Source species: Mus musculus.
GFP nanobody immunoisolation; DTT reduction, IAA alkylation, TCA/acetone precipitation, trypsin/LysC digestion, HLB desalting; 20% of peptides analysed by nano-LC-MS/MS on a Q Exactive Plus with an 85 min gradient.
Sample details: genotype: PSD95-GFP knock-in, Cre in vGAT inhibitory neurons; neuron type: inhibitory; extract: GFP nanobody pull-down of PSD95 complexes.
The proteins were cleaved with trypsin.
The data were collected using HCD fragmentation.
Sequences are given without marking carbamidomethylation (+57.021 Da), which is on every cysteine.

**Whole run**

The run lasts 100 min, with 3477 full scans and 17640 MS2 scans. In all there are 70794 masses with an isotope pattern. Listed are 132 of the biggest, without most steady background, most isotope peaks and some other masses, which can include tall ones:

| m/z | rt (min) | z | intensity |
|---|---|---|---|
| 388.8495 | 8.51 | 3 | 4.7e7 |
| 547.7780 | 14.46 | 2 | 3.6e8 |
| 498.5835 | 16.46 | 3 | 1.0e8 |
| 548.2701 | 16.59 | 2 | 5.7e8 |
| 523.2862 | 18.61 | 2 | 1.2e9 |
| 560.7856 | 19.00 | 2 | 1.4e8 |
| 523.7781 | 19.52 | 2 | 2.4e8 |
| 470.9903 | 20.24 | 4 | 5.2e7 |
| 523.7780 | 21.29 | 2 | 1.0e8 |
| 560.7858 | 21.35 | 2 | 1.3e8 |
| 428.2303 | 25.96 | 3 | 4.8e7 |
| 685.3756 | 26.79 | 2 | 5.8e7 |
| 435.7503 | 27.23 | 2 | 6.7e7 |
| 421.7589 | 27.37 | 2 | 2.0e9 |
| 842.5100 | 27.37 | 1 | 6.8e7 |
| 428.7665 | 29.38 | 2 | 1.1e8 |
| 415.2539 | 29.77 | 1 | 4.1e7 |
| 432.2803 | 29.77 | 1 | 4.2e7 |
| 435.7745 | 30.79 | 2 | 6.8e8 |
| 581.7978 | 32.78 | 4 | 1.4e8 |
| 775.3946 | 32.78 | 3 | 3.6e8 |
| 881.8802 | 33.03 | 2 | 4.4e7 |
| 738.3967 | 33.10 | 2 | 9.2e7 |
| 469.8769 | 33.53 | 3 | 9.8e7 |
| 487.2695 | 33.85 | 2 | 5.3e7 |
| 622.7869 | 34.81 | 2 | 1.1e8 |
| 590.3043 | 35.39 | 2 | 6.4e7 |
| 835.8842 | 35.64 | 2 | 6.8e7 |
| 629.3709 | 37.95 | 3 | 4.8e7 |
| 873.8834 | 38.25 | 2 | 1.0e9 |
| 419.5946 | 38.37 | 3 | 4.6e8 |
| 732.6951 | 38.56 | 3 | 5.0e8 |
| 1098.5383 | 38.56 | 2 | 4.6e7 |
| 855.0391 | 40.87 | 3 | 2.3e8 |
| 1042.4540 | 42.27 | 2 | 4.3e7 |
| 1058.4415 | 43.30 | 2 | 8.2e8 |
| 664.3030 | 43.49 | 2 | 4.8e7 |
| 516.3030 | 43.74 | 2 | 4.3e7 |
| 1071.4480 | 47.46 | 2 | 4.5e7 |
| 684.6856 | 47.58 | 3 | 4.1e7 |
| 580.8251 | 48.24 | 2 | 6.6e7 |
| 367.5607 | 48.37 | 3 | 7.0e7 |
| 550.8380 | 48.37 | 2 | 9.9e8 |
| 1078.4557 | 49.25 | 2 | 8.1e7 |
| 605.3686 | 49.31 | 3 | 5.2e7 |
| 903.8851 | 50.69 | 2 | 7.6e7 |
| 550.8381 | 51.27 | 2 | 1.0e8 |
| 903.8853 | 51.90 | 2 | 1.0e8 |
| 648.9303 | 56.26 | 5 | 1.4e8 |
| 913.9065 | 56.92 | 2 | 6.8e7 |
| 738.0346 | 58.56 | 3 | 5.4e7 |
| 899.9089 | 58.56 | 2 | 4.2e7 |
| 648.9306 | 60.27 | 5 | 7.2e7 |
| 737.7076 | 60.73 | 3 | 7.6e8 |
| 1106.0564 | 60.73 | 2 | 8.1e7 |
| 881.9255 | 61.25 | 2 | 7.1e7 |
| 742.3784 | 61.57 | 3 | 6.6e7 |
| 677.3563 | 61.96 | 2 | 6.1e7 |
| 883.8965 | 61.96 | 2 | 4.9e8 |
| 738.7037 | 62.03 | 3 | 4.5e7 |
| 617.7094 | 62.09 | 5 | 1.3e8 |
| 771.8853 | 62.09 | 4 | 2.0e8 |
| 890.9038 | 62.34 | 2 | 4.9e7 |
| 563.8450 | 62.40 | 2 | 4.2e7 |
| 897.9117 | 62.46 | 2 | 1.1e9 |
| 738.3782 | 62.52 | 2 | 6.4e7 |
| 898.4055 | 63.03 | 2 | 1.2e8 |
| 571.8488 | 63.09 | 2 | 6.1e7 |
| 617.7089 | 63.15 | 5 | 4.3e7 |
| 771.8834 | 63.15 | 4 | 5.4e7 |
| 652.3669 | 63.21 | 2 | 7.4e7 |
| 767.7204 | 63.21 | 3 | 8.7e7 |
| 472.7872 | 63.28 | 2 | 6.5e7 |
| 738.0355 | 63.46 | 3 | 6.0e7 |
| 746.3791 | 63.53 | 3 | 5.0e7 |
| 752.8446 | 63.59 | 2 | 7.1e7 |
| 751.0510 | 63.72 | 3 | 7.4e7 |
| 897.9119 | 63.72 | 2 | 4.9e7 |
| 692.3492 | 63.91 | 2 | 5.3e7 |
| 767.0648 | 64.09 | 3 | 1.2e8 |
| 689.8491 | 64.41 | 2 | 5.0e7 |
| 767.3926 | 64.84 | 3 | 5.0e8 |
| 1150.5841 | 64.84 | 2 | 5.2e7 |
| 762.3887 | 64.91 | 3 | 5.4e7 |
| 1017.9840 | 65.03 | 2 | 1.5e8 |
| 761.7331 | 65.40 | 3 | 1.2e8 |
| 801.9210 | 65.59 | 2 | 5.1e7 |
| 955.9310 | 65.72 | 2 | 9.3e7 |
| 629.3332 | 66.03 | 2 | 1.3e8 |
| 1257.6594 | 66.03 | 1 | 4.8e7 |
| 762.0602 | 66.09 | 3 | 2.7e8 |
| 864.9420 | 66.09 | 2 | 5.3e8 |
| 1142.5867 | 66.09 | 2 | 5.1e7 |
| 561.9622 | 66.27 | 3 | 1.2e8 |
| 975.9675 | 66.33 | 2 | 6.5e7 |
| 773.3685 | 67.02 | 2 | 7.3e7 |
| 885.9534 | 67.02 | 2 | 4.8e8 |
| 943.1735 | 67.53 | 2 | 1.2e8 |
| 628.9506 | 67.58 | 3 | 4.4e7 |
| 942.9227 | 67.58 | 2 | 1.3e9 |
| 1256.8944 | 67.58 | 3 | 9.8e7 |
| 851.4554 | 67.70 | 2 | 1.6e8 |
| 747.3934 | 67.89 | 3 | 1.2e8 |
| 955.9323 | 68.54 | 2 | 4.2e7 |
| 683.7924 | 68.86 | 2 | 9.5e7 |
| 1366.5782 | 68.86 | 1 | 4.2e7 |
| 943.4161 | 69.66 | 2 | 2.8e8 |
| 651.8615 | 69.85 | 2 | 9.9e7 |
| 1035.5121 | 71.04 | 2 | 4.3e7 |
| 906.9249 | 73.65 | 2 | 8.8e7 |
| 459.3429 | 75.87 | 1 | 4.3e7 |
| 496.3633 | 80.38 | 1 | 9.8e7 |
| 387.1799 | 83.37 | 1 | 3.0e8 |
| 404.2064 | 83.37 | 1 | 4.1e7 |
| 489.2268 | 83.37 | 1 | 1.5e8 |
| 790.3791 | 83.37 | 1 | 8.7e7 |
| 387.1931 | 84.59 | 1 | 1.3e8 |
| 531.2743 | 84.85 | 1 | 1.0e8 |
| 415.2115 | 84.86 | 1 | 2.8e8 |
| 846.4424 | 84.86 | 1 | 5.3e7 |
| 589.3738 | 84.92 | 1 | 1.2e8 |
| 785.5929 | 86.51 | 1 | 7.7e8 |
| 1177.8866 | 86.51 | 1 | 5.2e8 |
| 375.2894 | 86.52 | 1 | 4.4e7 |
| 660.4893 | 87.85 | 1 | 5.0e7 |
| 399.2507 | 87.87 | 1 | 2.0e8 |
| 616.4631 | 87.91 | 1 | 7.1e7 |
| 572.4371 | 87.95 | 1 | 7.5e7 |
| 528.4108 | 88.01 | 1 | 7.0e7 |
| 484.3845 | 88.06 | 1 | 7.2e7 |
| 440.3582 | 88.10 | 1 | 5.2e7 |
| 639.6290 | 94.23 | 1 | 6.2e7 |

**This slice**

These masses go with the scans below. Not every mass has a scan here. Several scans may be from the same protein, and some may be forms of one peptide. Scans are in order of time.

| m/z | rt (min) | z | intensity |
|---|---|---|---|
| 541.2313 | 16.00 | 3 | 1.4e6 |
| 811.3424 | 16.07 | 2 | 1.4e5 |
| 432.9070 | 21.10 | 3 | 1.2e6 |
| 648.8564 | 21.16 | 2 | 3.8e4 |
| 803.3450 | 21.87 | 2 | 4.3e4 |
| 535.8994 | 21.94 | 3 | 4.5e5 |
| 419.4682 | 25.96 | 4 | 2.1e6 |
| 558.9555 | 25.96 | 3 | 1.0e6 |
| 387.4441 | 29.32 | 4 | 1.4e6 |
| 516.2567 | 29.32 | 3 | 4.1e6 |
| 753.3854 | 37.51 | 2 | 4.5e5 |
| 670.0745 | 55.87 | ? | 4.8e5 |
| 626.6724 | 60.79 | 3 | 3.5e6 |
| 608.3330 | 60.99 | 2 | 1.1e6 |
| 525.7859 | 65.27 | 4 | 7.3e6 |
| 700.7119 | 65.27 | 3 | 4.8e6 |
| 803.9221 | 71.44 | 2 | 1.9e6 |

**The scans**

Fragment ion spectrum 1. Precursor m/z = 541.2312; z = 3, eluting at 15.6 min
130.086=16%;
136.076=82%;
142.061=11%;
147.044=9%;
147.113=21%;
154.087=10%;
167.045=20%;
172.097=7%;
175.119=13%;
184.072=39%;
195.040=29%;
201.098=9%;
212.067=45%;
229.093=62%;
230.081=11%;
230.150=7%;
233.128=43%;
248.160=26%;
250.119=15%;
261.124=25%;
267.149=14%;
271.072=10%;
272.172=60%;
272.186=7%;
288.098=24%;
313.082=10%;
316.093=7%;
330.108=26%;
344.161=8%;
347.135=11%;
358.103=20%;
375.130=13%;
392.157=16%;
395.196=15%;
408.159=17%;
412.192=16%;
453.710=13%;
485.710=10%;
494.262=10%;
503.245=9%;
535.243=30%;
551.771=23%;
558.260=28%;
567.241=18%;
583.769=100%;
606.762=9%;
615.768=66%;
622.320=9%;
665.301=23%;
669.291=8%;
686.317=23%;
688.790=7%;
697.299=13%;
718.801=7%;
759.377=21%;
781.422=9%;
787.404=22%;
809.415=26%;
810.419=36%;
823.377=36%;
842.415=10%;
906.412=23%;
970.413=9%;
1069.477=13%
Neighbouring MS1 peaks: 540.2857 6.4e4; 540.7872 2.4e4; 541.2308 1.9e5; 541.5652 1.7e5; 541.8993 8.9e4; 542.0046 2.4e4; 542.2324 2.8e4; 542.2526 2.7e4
Labelled peaks: y1 +K 147.113; y2 +T 248.160; y3 +M[+15.9949] 395.196; y4 +Y 558.260; y5 +Q 686.317; y6 +H 823.377; y6^2 412.192; y7 +M[+15.9949] 970.413; y7^2 485.710; y8^2 +Y 567.241; y9^2 +P 615.768; y10^2 +Y 697.299; b2 +NN 229.093; b3 +Y 392.157; y1-NH3 130.086; y2-H2O 230.150; y4-CH4SO 494.262; y5-CH4SO 622.320; y5-NH3 669.291; y6-CH4SO 759.377; y7-CH4SO 906.412; y7-CH4SO^2 453.710; y8-CH4SO 1069.477; y8-CH4SO^2 535.243; y9-CH4SO^2 583.769; y9-H2O^2 606.762; y10-CH4SO^2 665.301; y10-NH3^2 688.790; b2-NH3 212.067; b3-NH3 375.130; a2 201.098; YP-CO internal 233.128; YP internal 261.124; PYM[+15.9949] internal 408.159; immonium Y 136.076
Interpretation: NNYPYM[+15.9949]HQYM[+15.9949]TK
Reliability: 0.99
Source protein: Glutamate receptor ionotropic, NMDA 2A (Grin2a, P35436)

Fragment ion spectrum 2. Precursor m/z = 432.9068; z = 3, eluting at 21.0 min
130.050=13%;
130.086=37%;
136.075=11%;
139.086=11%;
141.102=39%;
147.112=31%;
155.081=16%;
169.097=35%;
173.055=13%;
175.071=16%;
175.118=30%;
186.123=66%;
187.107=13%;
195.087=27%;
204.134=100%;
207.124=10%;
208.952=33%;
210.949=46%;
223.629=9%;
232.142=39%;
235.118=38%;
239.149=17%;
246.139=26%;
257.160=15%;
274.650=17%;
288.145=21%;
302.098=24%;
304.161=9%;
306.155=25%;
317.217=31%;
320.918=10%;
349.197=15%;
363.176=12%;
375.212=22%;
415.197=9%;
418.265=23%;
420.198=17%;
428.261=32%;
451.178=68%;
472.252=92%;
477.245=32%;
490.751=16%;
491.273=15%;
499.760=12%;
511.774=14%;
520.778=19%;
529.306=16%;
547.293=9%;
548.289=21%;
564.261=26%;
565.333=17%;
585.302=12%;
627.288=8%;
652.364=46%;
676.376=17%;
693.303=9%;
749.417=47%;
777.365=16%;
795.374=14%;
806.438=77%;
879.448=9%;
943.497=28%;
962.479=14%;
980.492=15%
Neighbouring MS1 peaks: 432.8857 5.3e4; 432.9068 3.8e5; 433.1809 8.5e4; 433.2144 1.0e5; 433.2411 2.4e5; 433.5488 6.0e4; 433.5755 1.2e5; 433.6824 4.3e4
Labelled peaks: y1 +K 147.112; y2 +G 204.134; y3 +I 317.217; y4 +T 418.265; y5 +F 565.333; y6 +S 652.364; y7 +P 749.417; y7^2 375.212; y8 +G 806.438; y9 +H 943.497; y9^2 472.252; y10^2 +P 520.778; b2 +GK 186.123; b3 +A 257.160; b5 +PH 491.273; b5^2 246.139; b6 +G 548.289; b6^2 274.650; b9 +PSF 879.448; b10 +T 980.492; b10^2 490.751; b11^2 +I 547.293; y1-NH3 130.086; y2-NH3 187.107; y10-H2O^2 511.774; b2-NH3 169.097; b3-H2O 239.149; b10-H2O 962.479; GP internal 155.081; HG internal 195.087; PH-CO internal 207.124; PH internal 235.118; APH internal 306.155; APHG internal 363.176
Interpretation: GKAPHGPSFTIGK
Reliability: 0.99
Source protein: Glutamate receptor ionotropic, NMDA 2A (Grin2a, P35436)

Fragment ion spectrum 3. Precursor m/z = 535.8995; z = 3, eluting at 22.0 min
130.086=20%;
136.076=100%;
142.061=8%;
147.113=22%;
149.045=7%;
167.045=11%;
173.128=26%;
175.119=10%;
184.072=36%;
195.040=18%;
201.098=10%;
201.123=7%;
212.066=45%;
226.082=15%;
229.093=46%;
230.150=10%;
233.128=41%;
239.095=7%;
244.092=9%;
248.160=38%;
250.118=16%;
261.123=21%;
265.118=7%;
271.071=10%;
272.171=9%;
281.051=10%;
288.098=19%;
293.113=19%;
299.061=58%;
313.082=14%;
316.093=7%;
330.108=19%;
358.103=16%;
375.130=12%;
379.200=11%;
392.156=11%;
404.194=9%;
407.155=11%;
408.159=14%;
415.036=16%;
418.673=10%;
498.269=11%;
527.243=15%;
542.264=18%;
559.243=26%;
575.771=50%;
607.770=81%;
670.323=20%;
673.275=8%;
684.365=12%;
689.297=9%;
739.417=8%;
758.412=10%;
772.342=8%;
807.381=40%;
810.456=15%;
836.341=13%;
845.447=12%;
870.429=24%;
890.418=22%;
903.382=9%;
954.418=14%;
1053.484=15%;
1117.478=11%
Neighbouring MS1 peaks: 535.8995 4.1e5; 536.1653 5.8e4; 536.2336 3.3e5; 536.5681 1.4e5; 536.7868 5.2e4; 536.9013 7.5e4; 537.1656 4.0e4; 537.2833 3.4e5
Against scan 1, the neutral mass is about 16.00 Da lighter. Shared peaks include scan 1's b2, b3, y1 and y2. Shifted by that mass, divided by the ion's charge: scan 1's y3 to 379.200, y4 to 542.264, y5 to 670.323, y6 to 807.381, y6^2 to 404.194.
Labelled peaks: y1 +K 147.113; y2 +T 248.160; y3 +M 379.200; y4 +Y 542.264; y5 +Q 670.323; y6 +H 807.381; y6^2 404.194; y7 +M[+15.9949] 954.418; y8 +Y 1117.478; y8^2 559.243; y9^2 +P 607.770; y10^2 +Y 689.297; b2 +NN 229.093; b3 +Y 392.156; y1-NH3 130.086; y2-H2O 230.150; y7-CH4SO 890.418; y8-CH4SO 1053.484; y8-CH4SO^2 527.243; y9-CH4SO^2 575.771; b2-NH3 212.066; b3-NH3 375.130; a2 201.098; YP-CO internal 233.128; YP internal 261.123; PYM[+15.9949] internal 408.159; PYM[+15.9949]HQ internal 673.275; PYM[+15.9949]HQY internal 836.341; immonium Y 136.076
Interpretation: NNYPYM[+15.9949]HQYMTK
Reliability: 0.99
Source protein: Glutamate receptor ionotropic, NMDA 2A (Grin2a, P35436)

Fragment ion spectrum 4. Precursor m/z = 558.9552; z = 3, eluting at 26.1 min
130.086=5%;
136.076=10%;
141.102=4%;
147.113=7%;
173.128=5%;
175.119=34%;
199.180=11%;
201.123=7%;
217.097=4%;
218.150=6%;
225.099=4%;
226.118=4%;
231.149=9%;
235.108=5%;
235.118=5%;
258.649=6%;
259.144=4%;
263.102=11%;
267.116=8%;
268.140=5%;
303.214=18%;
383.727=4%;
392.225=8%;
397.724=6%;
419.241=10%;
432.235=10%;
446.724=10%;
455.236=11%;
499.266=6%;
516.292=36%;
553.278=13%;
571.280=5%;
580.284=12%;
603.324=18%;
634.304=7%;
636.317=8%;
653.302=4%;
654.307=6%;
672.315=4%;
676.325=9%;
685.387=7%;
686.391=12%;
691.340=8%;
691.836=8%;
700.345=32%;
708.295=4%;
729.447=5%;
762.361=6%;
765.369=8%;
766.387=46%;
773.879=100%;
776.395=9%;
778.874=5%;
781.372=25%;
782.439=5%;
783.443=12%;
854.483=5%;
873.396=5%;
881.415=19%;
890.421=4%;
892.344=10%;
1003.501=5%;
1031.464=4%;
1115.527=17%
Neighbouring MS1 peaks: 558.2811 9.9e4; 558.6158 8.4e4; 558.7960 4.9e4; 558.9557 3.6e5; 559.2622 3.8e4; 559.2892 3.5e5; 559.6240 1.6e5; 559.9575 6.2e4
Labelled peaks: y1 +R 175.119; y3 +PF 419.241; y4 +P 516.292; y4^2 258.649; y5 +S 603.324; y6 +Y 766.387; y7 +D 881.415; y9 +PH 1115.527; y10^2 +R 636.317; y11^2 +Q 700.345; y12^2 +F 773.879; b6^2 397.724; b7^2 +D 455.236; b9^2 +YS 580.284; y4-NH3 499.266; y11-H2O^2 691.340; y11-NH3^2 691.836; y12-NH3^2 765.369; b2-NH3 259.144; b7-NH3^2 446.724; b9-H2O^2 571.280; prec-NH3^3 553.278; PH internal 235.118; FQR internal 432.235; immonium Y 136.076
Interpretation: KFQRPHDYSPPFR
Reliability: 0.99
Source protein: Glutamate receptor ionotropic, NMDA 2A (Grin2a, P35436)

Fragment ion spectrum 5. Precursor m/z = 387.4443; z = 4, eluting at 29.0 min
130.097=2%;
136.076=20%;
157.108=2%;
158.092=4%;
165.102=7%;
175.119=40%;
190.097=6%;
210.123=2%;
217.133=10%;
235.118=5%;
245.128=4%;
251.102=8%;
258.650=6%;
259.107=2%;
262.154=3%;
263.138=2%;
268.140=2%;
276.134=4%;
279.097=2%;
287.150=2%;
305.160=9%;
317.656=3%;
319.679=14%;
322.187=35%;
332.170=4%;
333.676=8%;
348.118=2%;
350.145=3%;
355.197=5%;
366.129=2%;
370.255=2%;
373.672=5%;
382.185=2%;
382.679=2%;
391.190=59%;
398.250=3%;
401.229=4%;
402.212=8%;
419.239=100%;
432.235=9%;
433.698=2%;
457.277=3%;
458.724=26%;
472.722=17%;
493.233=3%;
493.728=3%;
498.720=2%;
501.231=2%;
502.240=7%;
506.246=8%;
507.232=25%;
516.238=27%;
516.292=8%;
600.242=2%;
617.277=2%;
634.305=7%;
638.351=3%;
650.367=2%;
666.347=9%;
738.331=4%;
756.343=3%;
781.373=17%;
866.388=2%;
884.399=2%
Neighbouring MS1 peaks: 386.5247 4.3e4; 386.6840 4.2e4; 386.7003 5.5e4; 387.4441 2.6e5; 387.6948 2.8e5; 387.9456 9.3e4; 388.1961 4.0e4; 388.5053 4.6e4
Relative to scan 4, this peptide measures about 128.10 Da lighter. Shared peaks include scan 4's y1, y3, y4 and y4^2. Shifted by that mass, divided by the ion's charge: scan 4's b6^2 to 333.676 (b5^2 here), b7^2 to 391.190 (b6^2 here), b9^2 to 516.238 (b8^2 here).
Labelled peaks: y1 +R 175.119; y2 +F 322.187; y3 +P 419.239; y3^2 210.123; y4 +P 516.292; y4^2 258.650; b2 +FQ 276.134; b3 +R 432.235; b5 +PH 666.347; b5^2 333.676; b6 +D 781.373; b6^2 391.190; b7^2 +Y 472.722; b8^2 +S 516.238; y1-H2O 157.108; y1-NH3 158.092; y2-NH3 305.160; y3-H2O 401.229; y3-NH3 402.212; y8-NH3^2 501.231; b2-NH3 259.107; b6-H2O^2 382.185; b6-NH3^2 382.679; b8-H2O^2 507.232; a5 638.351; PF-CO internal 217.133; PH internal 235.118; PF internal 245.128; YS internal 251.102; DY internal 279.097; DYS-H2O internal 348.118; PHD internal 350.145; DYS internal 366.129; RPHD internal 506.246; PHDYS internal 600.242; immonium Y 136.076
Interpretation: FQRPHDYSPPFR
Reliability: 0.99
Source protein: Glutamate receptor ionotropic, NMDA 2A (Grin2a, P35436)

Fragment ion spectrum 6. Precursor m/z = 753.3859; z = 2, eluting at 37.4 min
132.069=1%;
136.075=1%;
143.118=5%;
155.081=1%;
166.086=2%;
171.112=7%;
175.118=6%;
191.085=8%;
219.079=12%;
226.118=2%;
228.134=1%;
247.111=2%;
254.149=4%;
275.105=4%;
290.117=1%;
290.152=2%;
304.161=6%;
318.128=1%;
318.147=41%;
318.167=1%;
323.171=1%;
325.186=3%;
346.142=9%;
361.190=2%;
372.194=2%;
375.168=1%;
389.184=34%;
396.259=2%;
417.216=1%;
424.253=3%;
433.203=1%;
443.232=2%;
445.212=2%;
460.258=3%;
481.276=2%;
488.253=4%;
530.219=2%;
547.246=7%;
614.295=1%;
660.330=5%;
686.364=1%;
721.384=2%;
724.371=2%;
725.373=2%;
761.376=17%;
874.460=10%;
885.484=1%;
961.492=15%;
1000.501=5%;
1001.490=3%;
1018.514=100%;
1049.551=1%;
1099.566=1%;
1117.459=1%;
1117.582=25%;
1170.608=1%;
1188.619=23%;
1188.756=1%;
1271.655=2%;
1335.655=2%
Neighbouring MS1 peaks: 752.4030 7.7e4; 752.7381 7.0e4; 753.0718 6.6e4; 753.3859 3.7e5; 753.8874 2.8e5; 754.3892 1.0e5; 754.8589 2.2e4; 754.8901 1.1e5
Labelled peaks: y1 +R 175.118; y2 +E 304.161; y3 +E 433.203; y4 +N 547.246; y5 +I 660.330; y6 +T 761.376; y7 +L 874.460; y8 +S 961.492; y9 +G 1018.514; y10 +V 1117.582; y11 +A 1188.619; y12 +M[+15.9949] 1335.655; b2 +AV 171.112; b3 +M[+15.9949] 318.147; b4 +A 389.184; b5 +V 488.253; y4-NH3 530.219; y9-H2O 1000.501; y9-NH3 1001.490; y10-H2O 1099.566; y11-H2O 1170.608; y12-CH4SO 1271.655; b3-CH4SO 254.149; b4-CH4SO 325.186; b5-CH4SO 424.253; b6-CH4SO 481.276; b7-H2O 614.295; a2 143.118; a3 290.152; a4 361.190; a5 460.258; prec-CH4SO^2 721.384; M[+15.9949]A-CO internal 191.085; M[+15.9949]A internal 219.079; IN internal 228.134; VM[+15.9949] internal 247.111; M[+15.9949]AVG internal 375.168; VM[+15.9949]AV internal 417.216
Interpretation: AVM[+15.9949]AVGSLTINEER
Reliability: 0.99
Source protein: Glutamate receptor ionotropic, NMDA 2A (Grin2a, P35436)

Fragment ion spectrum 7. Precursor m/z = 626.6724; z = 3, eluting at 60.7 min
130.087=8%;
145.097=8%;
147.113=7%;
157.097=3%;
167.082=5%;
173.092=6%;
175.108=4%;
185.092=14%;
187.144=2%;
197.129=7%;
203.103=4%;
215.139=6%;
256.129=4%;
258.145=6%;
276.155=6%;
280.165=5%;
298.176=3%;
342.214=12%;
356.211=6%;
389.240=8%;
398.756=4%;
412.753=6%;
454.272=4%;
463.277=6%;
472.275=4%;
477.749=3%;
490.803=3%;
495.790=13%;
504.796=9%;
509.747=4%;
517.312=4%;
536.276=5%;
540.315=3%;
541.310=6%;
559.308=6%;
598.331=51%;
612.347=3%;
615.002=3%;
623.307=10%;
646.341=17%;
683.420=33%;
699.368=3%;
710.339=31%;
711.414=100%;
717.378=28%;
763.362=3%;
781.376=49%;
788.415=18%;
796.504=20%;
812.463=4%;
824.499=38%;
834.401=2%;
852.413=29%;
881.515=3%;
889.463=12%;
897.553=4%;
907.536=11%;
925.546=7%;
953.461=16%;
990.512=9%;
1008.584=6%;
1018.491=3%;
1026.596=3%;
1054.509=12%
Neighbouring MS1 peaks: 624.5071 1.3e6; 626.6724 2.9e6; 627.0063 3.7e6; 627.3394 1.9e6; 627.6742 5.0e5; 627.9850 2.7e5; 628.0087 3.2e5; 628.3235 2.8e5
Labelled peaks: y1 +K 147.113; y2 +E 276.155; y3 +L 389.240; y4 +M[+15.9949] 536.276; y5 +S 623.307; y6 +S 710.339; y7 +A 781.376; y8 +A 852.413; y9 +T 953.461; y10 +T 1054.509; b5 541.310; b6 +G 598.331; b7 +I 711.414; b7^2 356.211; b8 +L 824.499; b8^2 412.753; b9 +T 925.546; b9^2 463.277; b10 +T 1026.596; y1-NH3 130.087; y2-H2O 258.145; y4-CH4SO 472.275; y5-CH4SO 559.308; y6-CH4SO 646.341; y7-H2O 763.362; y8-CH4SO 788.415; y8-H2O 834.401; y9-CH4SO 889.463; y10-CH4SO 990.512; y14-NH3^2 717.378; b9-H2O 907.536; b9-H2O^2 454.272; b10-H2O 1008.584; b10-H2O^2 504.796; b11-H2O^2 540.315; a7 683.420; a8 796.504; a9 897.553; TA-CO internal 145.097; TA internal 173.092; TT-CO internal 175.108; TT-H2O internal 185.092; LT-CO internal 187.144; LT-H2O internal 197.129; TT internal 203.103; LT internal 215.139
Interpretation: VRDGLGILTTAASSM[+15.9949]LEK
Reliability: 0.99
Source protein: Glutamate receptor ionotropic, NMDA 2A (Grin2a, P35436)

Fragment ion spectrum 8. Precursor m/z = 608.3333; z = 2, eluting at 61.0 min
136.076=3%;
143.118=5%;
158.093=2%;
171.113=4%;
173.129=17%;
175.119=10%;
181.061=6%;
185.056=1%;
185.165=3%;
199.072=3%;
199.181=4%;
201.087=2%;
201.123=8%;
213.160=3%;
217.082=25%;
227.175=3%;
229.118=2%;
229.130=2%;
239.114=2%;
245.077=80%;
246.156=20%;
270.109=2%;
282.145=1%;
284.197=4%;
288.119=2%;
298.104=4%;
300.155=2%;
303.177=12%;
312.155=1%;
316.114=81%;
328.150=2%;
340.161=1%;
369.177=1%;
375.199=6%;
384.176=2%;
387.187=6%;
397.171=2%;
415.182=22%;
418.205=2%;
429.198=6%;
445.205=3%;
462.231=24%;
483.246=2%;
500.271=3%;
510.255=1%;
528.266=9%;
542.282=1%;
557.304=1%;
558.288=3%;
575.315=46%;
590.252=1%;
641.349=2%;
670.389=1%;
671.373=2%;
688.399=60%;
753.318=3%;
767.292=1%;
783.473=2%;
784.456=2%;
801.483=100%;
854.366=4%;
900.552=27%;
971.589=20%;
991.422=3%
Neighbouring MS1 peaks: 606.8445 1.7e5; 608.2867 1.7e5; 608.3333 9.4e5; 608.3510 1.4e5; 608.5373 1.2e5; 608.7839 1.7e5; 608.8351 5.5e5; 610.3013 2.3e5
Labelled peaks: y1 +R 175.119; y2 +A 246.156; y3 +E 375.199; y4 +S 462.231; y5 +L 575.315; y6 +I 688.399; y7 +L 801.483; y8 +V 900.552; y9 +A 971.589; b2 +DE 245.077; b3 +A 316.114; b4 +V 415.182; b5 +L 528.266; b6 +I 641.349; y1-NH3 158.093; y2-NH3 229.130; y4-NH3 445.205; y5-H2O 557.304; y5-NH3 558.288; y6-H2O 670.389; y6-NH3 671.373; y7-H2O 783.473; y7-NH3 784.456; b3-H2O 298.104; b4-H2O 397.171; b5-H2O 510.255; a2 217.082; a3 288.119; a4 387.187; a5 500.271; AV-CO internal 143.118; AV internal 171.113; LS-CO internal 173.129; VL-CO internal 185.165; LI-CO internal 199.181; EA internal 201.087; LS internal 201.123; VL internal 213.160; LI internal 227.175; EAV-H2O internal 282.145; AVL internal 284.197; EAV internal 300.155
Interpretation: DEAVLILSEAR
Reliability: 0.99
Source protein: Glutamate receptor ionotropic, NMDA 2A (Grin2a, P35436)

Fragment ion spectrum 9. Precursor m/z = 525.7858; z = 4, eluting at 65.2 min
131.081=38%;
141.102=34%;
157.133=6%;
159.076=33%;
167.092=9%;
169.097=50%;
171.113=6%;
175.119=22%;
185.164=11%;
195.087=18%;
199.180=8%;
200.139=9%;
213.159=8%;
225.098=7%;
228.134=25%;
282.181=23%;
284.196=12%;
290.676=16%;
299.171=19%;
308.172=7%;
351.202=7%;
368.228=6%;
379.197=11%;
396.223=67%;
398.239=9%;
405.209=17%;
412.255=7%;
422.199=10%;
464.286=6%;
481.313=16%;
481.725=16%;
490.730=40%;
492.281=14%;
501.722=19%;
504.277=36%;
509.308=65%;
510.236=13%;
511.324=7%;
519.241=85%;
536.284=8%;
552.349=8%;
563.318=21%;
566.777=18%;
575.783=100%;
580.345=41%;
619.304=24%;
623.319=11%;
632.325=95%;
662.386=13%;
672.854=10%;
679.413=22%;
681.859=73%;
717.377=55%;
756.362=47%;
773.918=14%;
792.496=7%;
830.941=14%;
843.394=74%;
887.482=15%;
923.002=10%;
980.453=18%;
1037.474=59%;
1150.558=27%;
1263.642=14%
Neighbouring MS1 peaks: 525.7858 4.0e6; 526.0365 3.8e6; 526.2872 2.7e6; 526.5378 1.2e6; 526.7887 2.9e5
Labelled peaks: y1 +R 175.119; y3 +TE 405.209; y4 +V 504.277; y5 +D 619.304; y6 +H 756.362; y7 +S 843.394; y7^2 422.199; y8 +H 980.453; y8^2 490.730; y9 +G 1037.474; y9^2 519.241; y10 +L 1150.558; y10^2 575.783; y11 +L 1263.642; y11^2 632.325; y12^2 +V 681.859; y13^2 +A 717.377; y14^2 +I 773.918; y15^2 +N 830.941; y16^2 +L 887.482; y17^2 +A 923.002; b2 +GT 159.076; y8-H2O^2 481.725; y9-H2O^2 510.236; y10-H2O^2 566.777; y11-H2O^2 623.319; y12-H2O^2 672.854; b6-H2O 536.284; a2 131.081; a3 228.134; PA-CO internal 141.102; GH-CO internal 167.092; PA internal 169.097; AV internal 171.113; VL-CO internal 185.164; GH internal 195.087; VL internal 213.159; HS internal 225.098; PAL internal 282.181; IAV internal 284.196; ALN internal 299.171; LGH internal 308.172; PALN internal 396.223; NIAV internal 398.239; ALNI internal 412.255; PALNI internal 509.308; PALNIA internal 580.345
Interpretation: GTPALNIAVLLGHSHDVTER
Reliability: 0.99
Source protein: Glutamate receptor ionotropic, NMDA 2A (Grin2a, P35436)

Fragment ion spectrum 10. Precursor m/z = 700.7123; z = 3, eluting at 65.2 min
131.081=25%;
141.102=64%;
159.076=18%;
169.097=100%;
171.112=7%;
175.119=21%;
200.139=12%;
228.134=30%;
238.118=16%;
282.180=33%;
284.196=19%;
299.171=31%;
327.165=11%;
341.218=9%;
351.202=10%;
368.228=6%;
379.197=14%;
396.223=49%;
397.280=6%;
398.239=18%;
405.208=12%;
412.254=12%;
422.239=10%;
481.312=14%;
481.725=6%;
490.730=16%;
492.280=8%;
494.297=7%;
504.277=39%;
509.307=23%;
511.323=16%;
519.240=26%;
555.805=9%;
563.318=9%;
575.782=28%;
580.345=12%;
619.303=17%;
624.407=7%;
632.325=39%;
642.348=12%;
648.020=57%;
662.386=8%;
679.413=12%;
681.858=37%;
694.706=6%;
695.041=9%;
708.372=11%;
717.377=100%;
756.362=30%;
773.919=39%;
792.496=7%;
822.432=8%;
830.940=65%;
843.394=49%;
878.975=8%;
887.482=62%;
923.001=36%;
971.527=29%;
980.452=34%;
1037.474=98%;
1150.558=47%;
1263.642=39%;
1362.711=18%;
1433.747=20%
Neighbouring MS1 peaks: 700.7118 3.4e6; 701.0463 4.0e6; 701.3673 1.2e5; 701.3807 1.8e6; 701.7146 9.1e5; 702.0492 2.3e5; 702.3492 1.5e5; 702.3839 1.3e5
The same neutral mass as scan 9, at another charge and at about the same time. Recurring here: scan 9's y11, y11^2, y12^2, y13^2, y14^2, y15^2, y16^2 and y17^2.
Labelled peaks: y1 +R 175.119; y3 +TE 405.208; y4 +V 504.277; y5 +D 619.303; y6 +H 756.362; y7 +S 843.394; y8 +H 980.452; y8^2 490.730; y9 +G 1037.474; y9^2 519.240; y10 +L 1150.558; y10^2 575.782; y11 +L 1263.642; y11^2 632.325; y12 +V 1362.711; y12^2 681.858; y13 +A 1433.747; y13^2 717.377; y14^2 +I 773.919; y15^2 +N 830.940; y16^2 +L 887.482; y17^2 +A 923.001; y18^2 +P 971.527; y18^3 648.020; b2 +GT 159.076; b4 +PA 327.165; y8-H2O^2 481.725; y13-H2O^2 708.372; y15-NH3^2 822.432; y16-NH3^2 878.975; b3-H2O 238.118; b5-H2O 422.239; a2 131.081; a3 228.134; a4 299.171; prec-H2O^3 694.706; prec-NH3^3 695.041; PA-CO internal 141.102; PA internal 169.097; AV internal 171.112; PAL internal 282.180; IAV internal 284.196; LNI internal 341.218; PALN internal 396.223; IAVL internal 397.280; NIAV internal 398.239; ALNI internal 412.254; PALNI internal 509.307; PALNIA internal 580.345
Interpretation: GTPALNIAVLLGHSHDVTER
Reliability: 0.99
Source protein: Glutamate receptor ionotropic, NMDA 2A (Grin2a, P35436)

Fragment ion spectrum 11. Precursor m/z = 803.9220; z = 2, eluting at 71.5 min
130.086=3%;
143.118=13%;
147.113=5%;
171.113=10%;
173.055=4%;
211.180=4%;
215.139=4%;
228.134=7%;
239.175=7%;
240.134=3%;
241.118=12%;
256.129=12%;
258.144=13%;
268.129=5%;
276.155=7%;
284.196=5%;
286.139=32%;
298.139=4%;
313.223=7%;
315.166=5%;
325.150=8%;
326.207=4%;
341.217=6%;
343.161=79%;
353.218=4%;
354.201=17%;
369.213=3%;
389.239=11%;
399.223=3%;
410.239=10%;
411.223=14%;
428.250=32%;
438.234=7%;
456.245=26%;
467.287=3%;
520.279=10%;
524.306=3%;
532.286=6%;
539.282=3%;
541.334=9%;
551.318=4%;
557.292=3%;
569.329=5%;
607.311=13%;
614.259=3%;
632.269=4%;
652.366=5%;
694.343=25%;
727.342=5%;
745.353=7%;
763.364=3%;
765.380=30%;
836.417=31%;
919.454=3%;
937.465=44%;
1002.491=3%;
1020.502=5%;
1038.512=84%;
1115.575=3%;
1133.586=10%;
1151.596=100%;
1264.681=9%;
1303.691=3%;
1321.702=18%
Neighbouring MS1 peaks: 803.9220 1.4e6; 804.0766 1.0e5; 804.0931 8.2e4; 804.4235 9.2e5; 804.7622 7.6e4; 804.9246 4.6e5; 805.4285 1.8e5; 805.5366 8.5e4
Relative to scan 7, this peptide measures about 271.17 Da lighter. Recurring here: that scan's y1, y2 and y3.
Labelled peaks: y1 +K 147.113; y2 +E 276.155; y3 +L 389.239; y4 +M 520.279; y5 +S 607.311; y6 +S 694.343; y7 +A 765.380; y8 +A 836.417; y9 +T 937.465; y10 +T 1038.512; y11 +L 1151.596; y12 +I 1264.681; y13 +G 1321.702; b2 +DG 173.055; b3 +L 286.139; b4 +G 343.161; b5 +I 456.245; b6 +L 569.329; y1-NH3 130.086; y9-H2O 919.454; y10-H2O 1020.502; y11-H2O 1133.586; y13-H2O 1303.691; b3-H2O 268.129; b4-H2O 325.150; b5-H2O 438.234; b6-H2O 551.318; b7-H2O 652.366; a3 258.144; a4 315.166; a5 428.250; a6 541.334; GL-CO internal 143.118; GL internal 171.113; LT internal 215.139; GLG internal 228.134; LGI internal 284.196; GLGI internal 341.217
Interpretation: DGLGILTTAASSMLEK
Reliability: 0.99
Source protein: Glutamate receptor ionotropic, NMDA 2A (Grin2a, P35436)

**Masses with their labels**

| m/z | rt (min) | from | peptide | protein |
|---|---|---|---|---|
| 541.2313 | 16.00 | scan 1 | NNYPYM[+15.9949]HQYM[+15.9949]TK | Grin2a |
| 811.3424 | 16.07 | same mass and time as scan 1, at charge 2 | NNYPYM[+15.9949]HQYM[+15.9949]TK | Grin2a |
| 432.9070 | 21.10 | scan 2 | GKAPHGPSFTIGK | Grin2a |
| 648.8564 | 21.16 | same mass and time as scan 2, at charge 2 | GKAPHGPSFTIGK | Grin2a |
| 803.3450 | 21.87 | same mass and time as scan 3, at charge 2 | NNYPYM[+15.9949]HQYMTK | Grin2a |
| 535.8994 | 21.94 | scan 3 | NNYPYM[+15.9949]HQYMTK | Grin2a |
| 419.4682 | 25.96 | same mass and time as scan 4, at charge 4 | KFQRPHDYSPPFR | Grin2a |
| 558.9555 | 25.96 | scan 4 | KFQRPHDYSPPFR | Grin2a |
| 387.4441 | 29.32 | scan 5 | FQRPHDYSPPFR | Grin2a |
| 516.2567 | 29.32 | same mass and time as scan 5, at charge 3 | FQRPHDYSPPFR | Grin2a |
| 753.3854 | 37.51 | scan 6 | AVM[+15.9949]AVGSLTINEER | Grin2a |
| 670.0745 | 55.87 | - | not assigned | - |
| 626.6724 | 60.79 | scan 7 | VRDGLGILTTAASSM[+15.9949]LEK | Grin2a |
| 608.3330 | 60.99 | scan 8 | DEAVLILSEAR | Grin2a |
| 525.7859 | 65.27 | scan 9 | GTPALNIAVLLGHSHDVTER | Grin2a |
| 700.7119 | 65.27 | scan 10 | GTPALNIAVLLGHSHDVTER | Grin2a |
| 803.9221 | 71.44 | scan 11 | DGLGILTTAASSMLEK | Grin2a |

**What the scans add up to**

- Scans 1, 2, 3, 4, 5, 6, 7, 8, 9, 10 and 11: 9 peptides of Glutamate receptor ionotropic, NMDA 2A (Grin2a, P35436). These scans cover residues 30-49, 234-244, 292-309, 505-518, 591-603, 669-681 and 696-707 of its 1464 residues.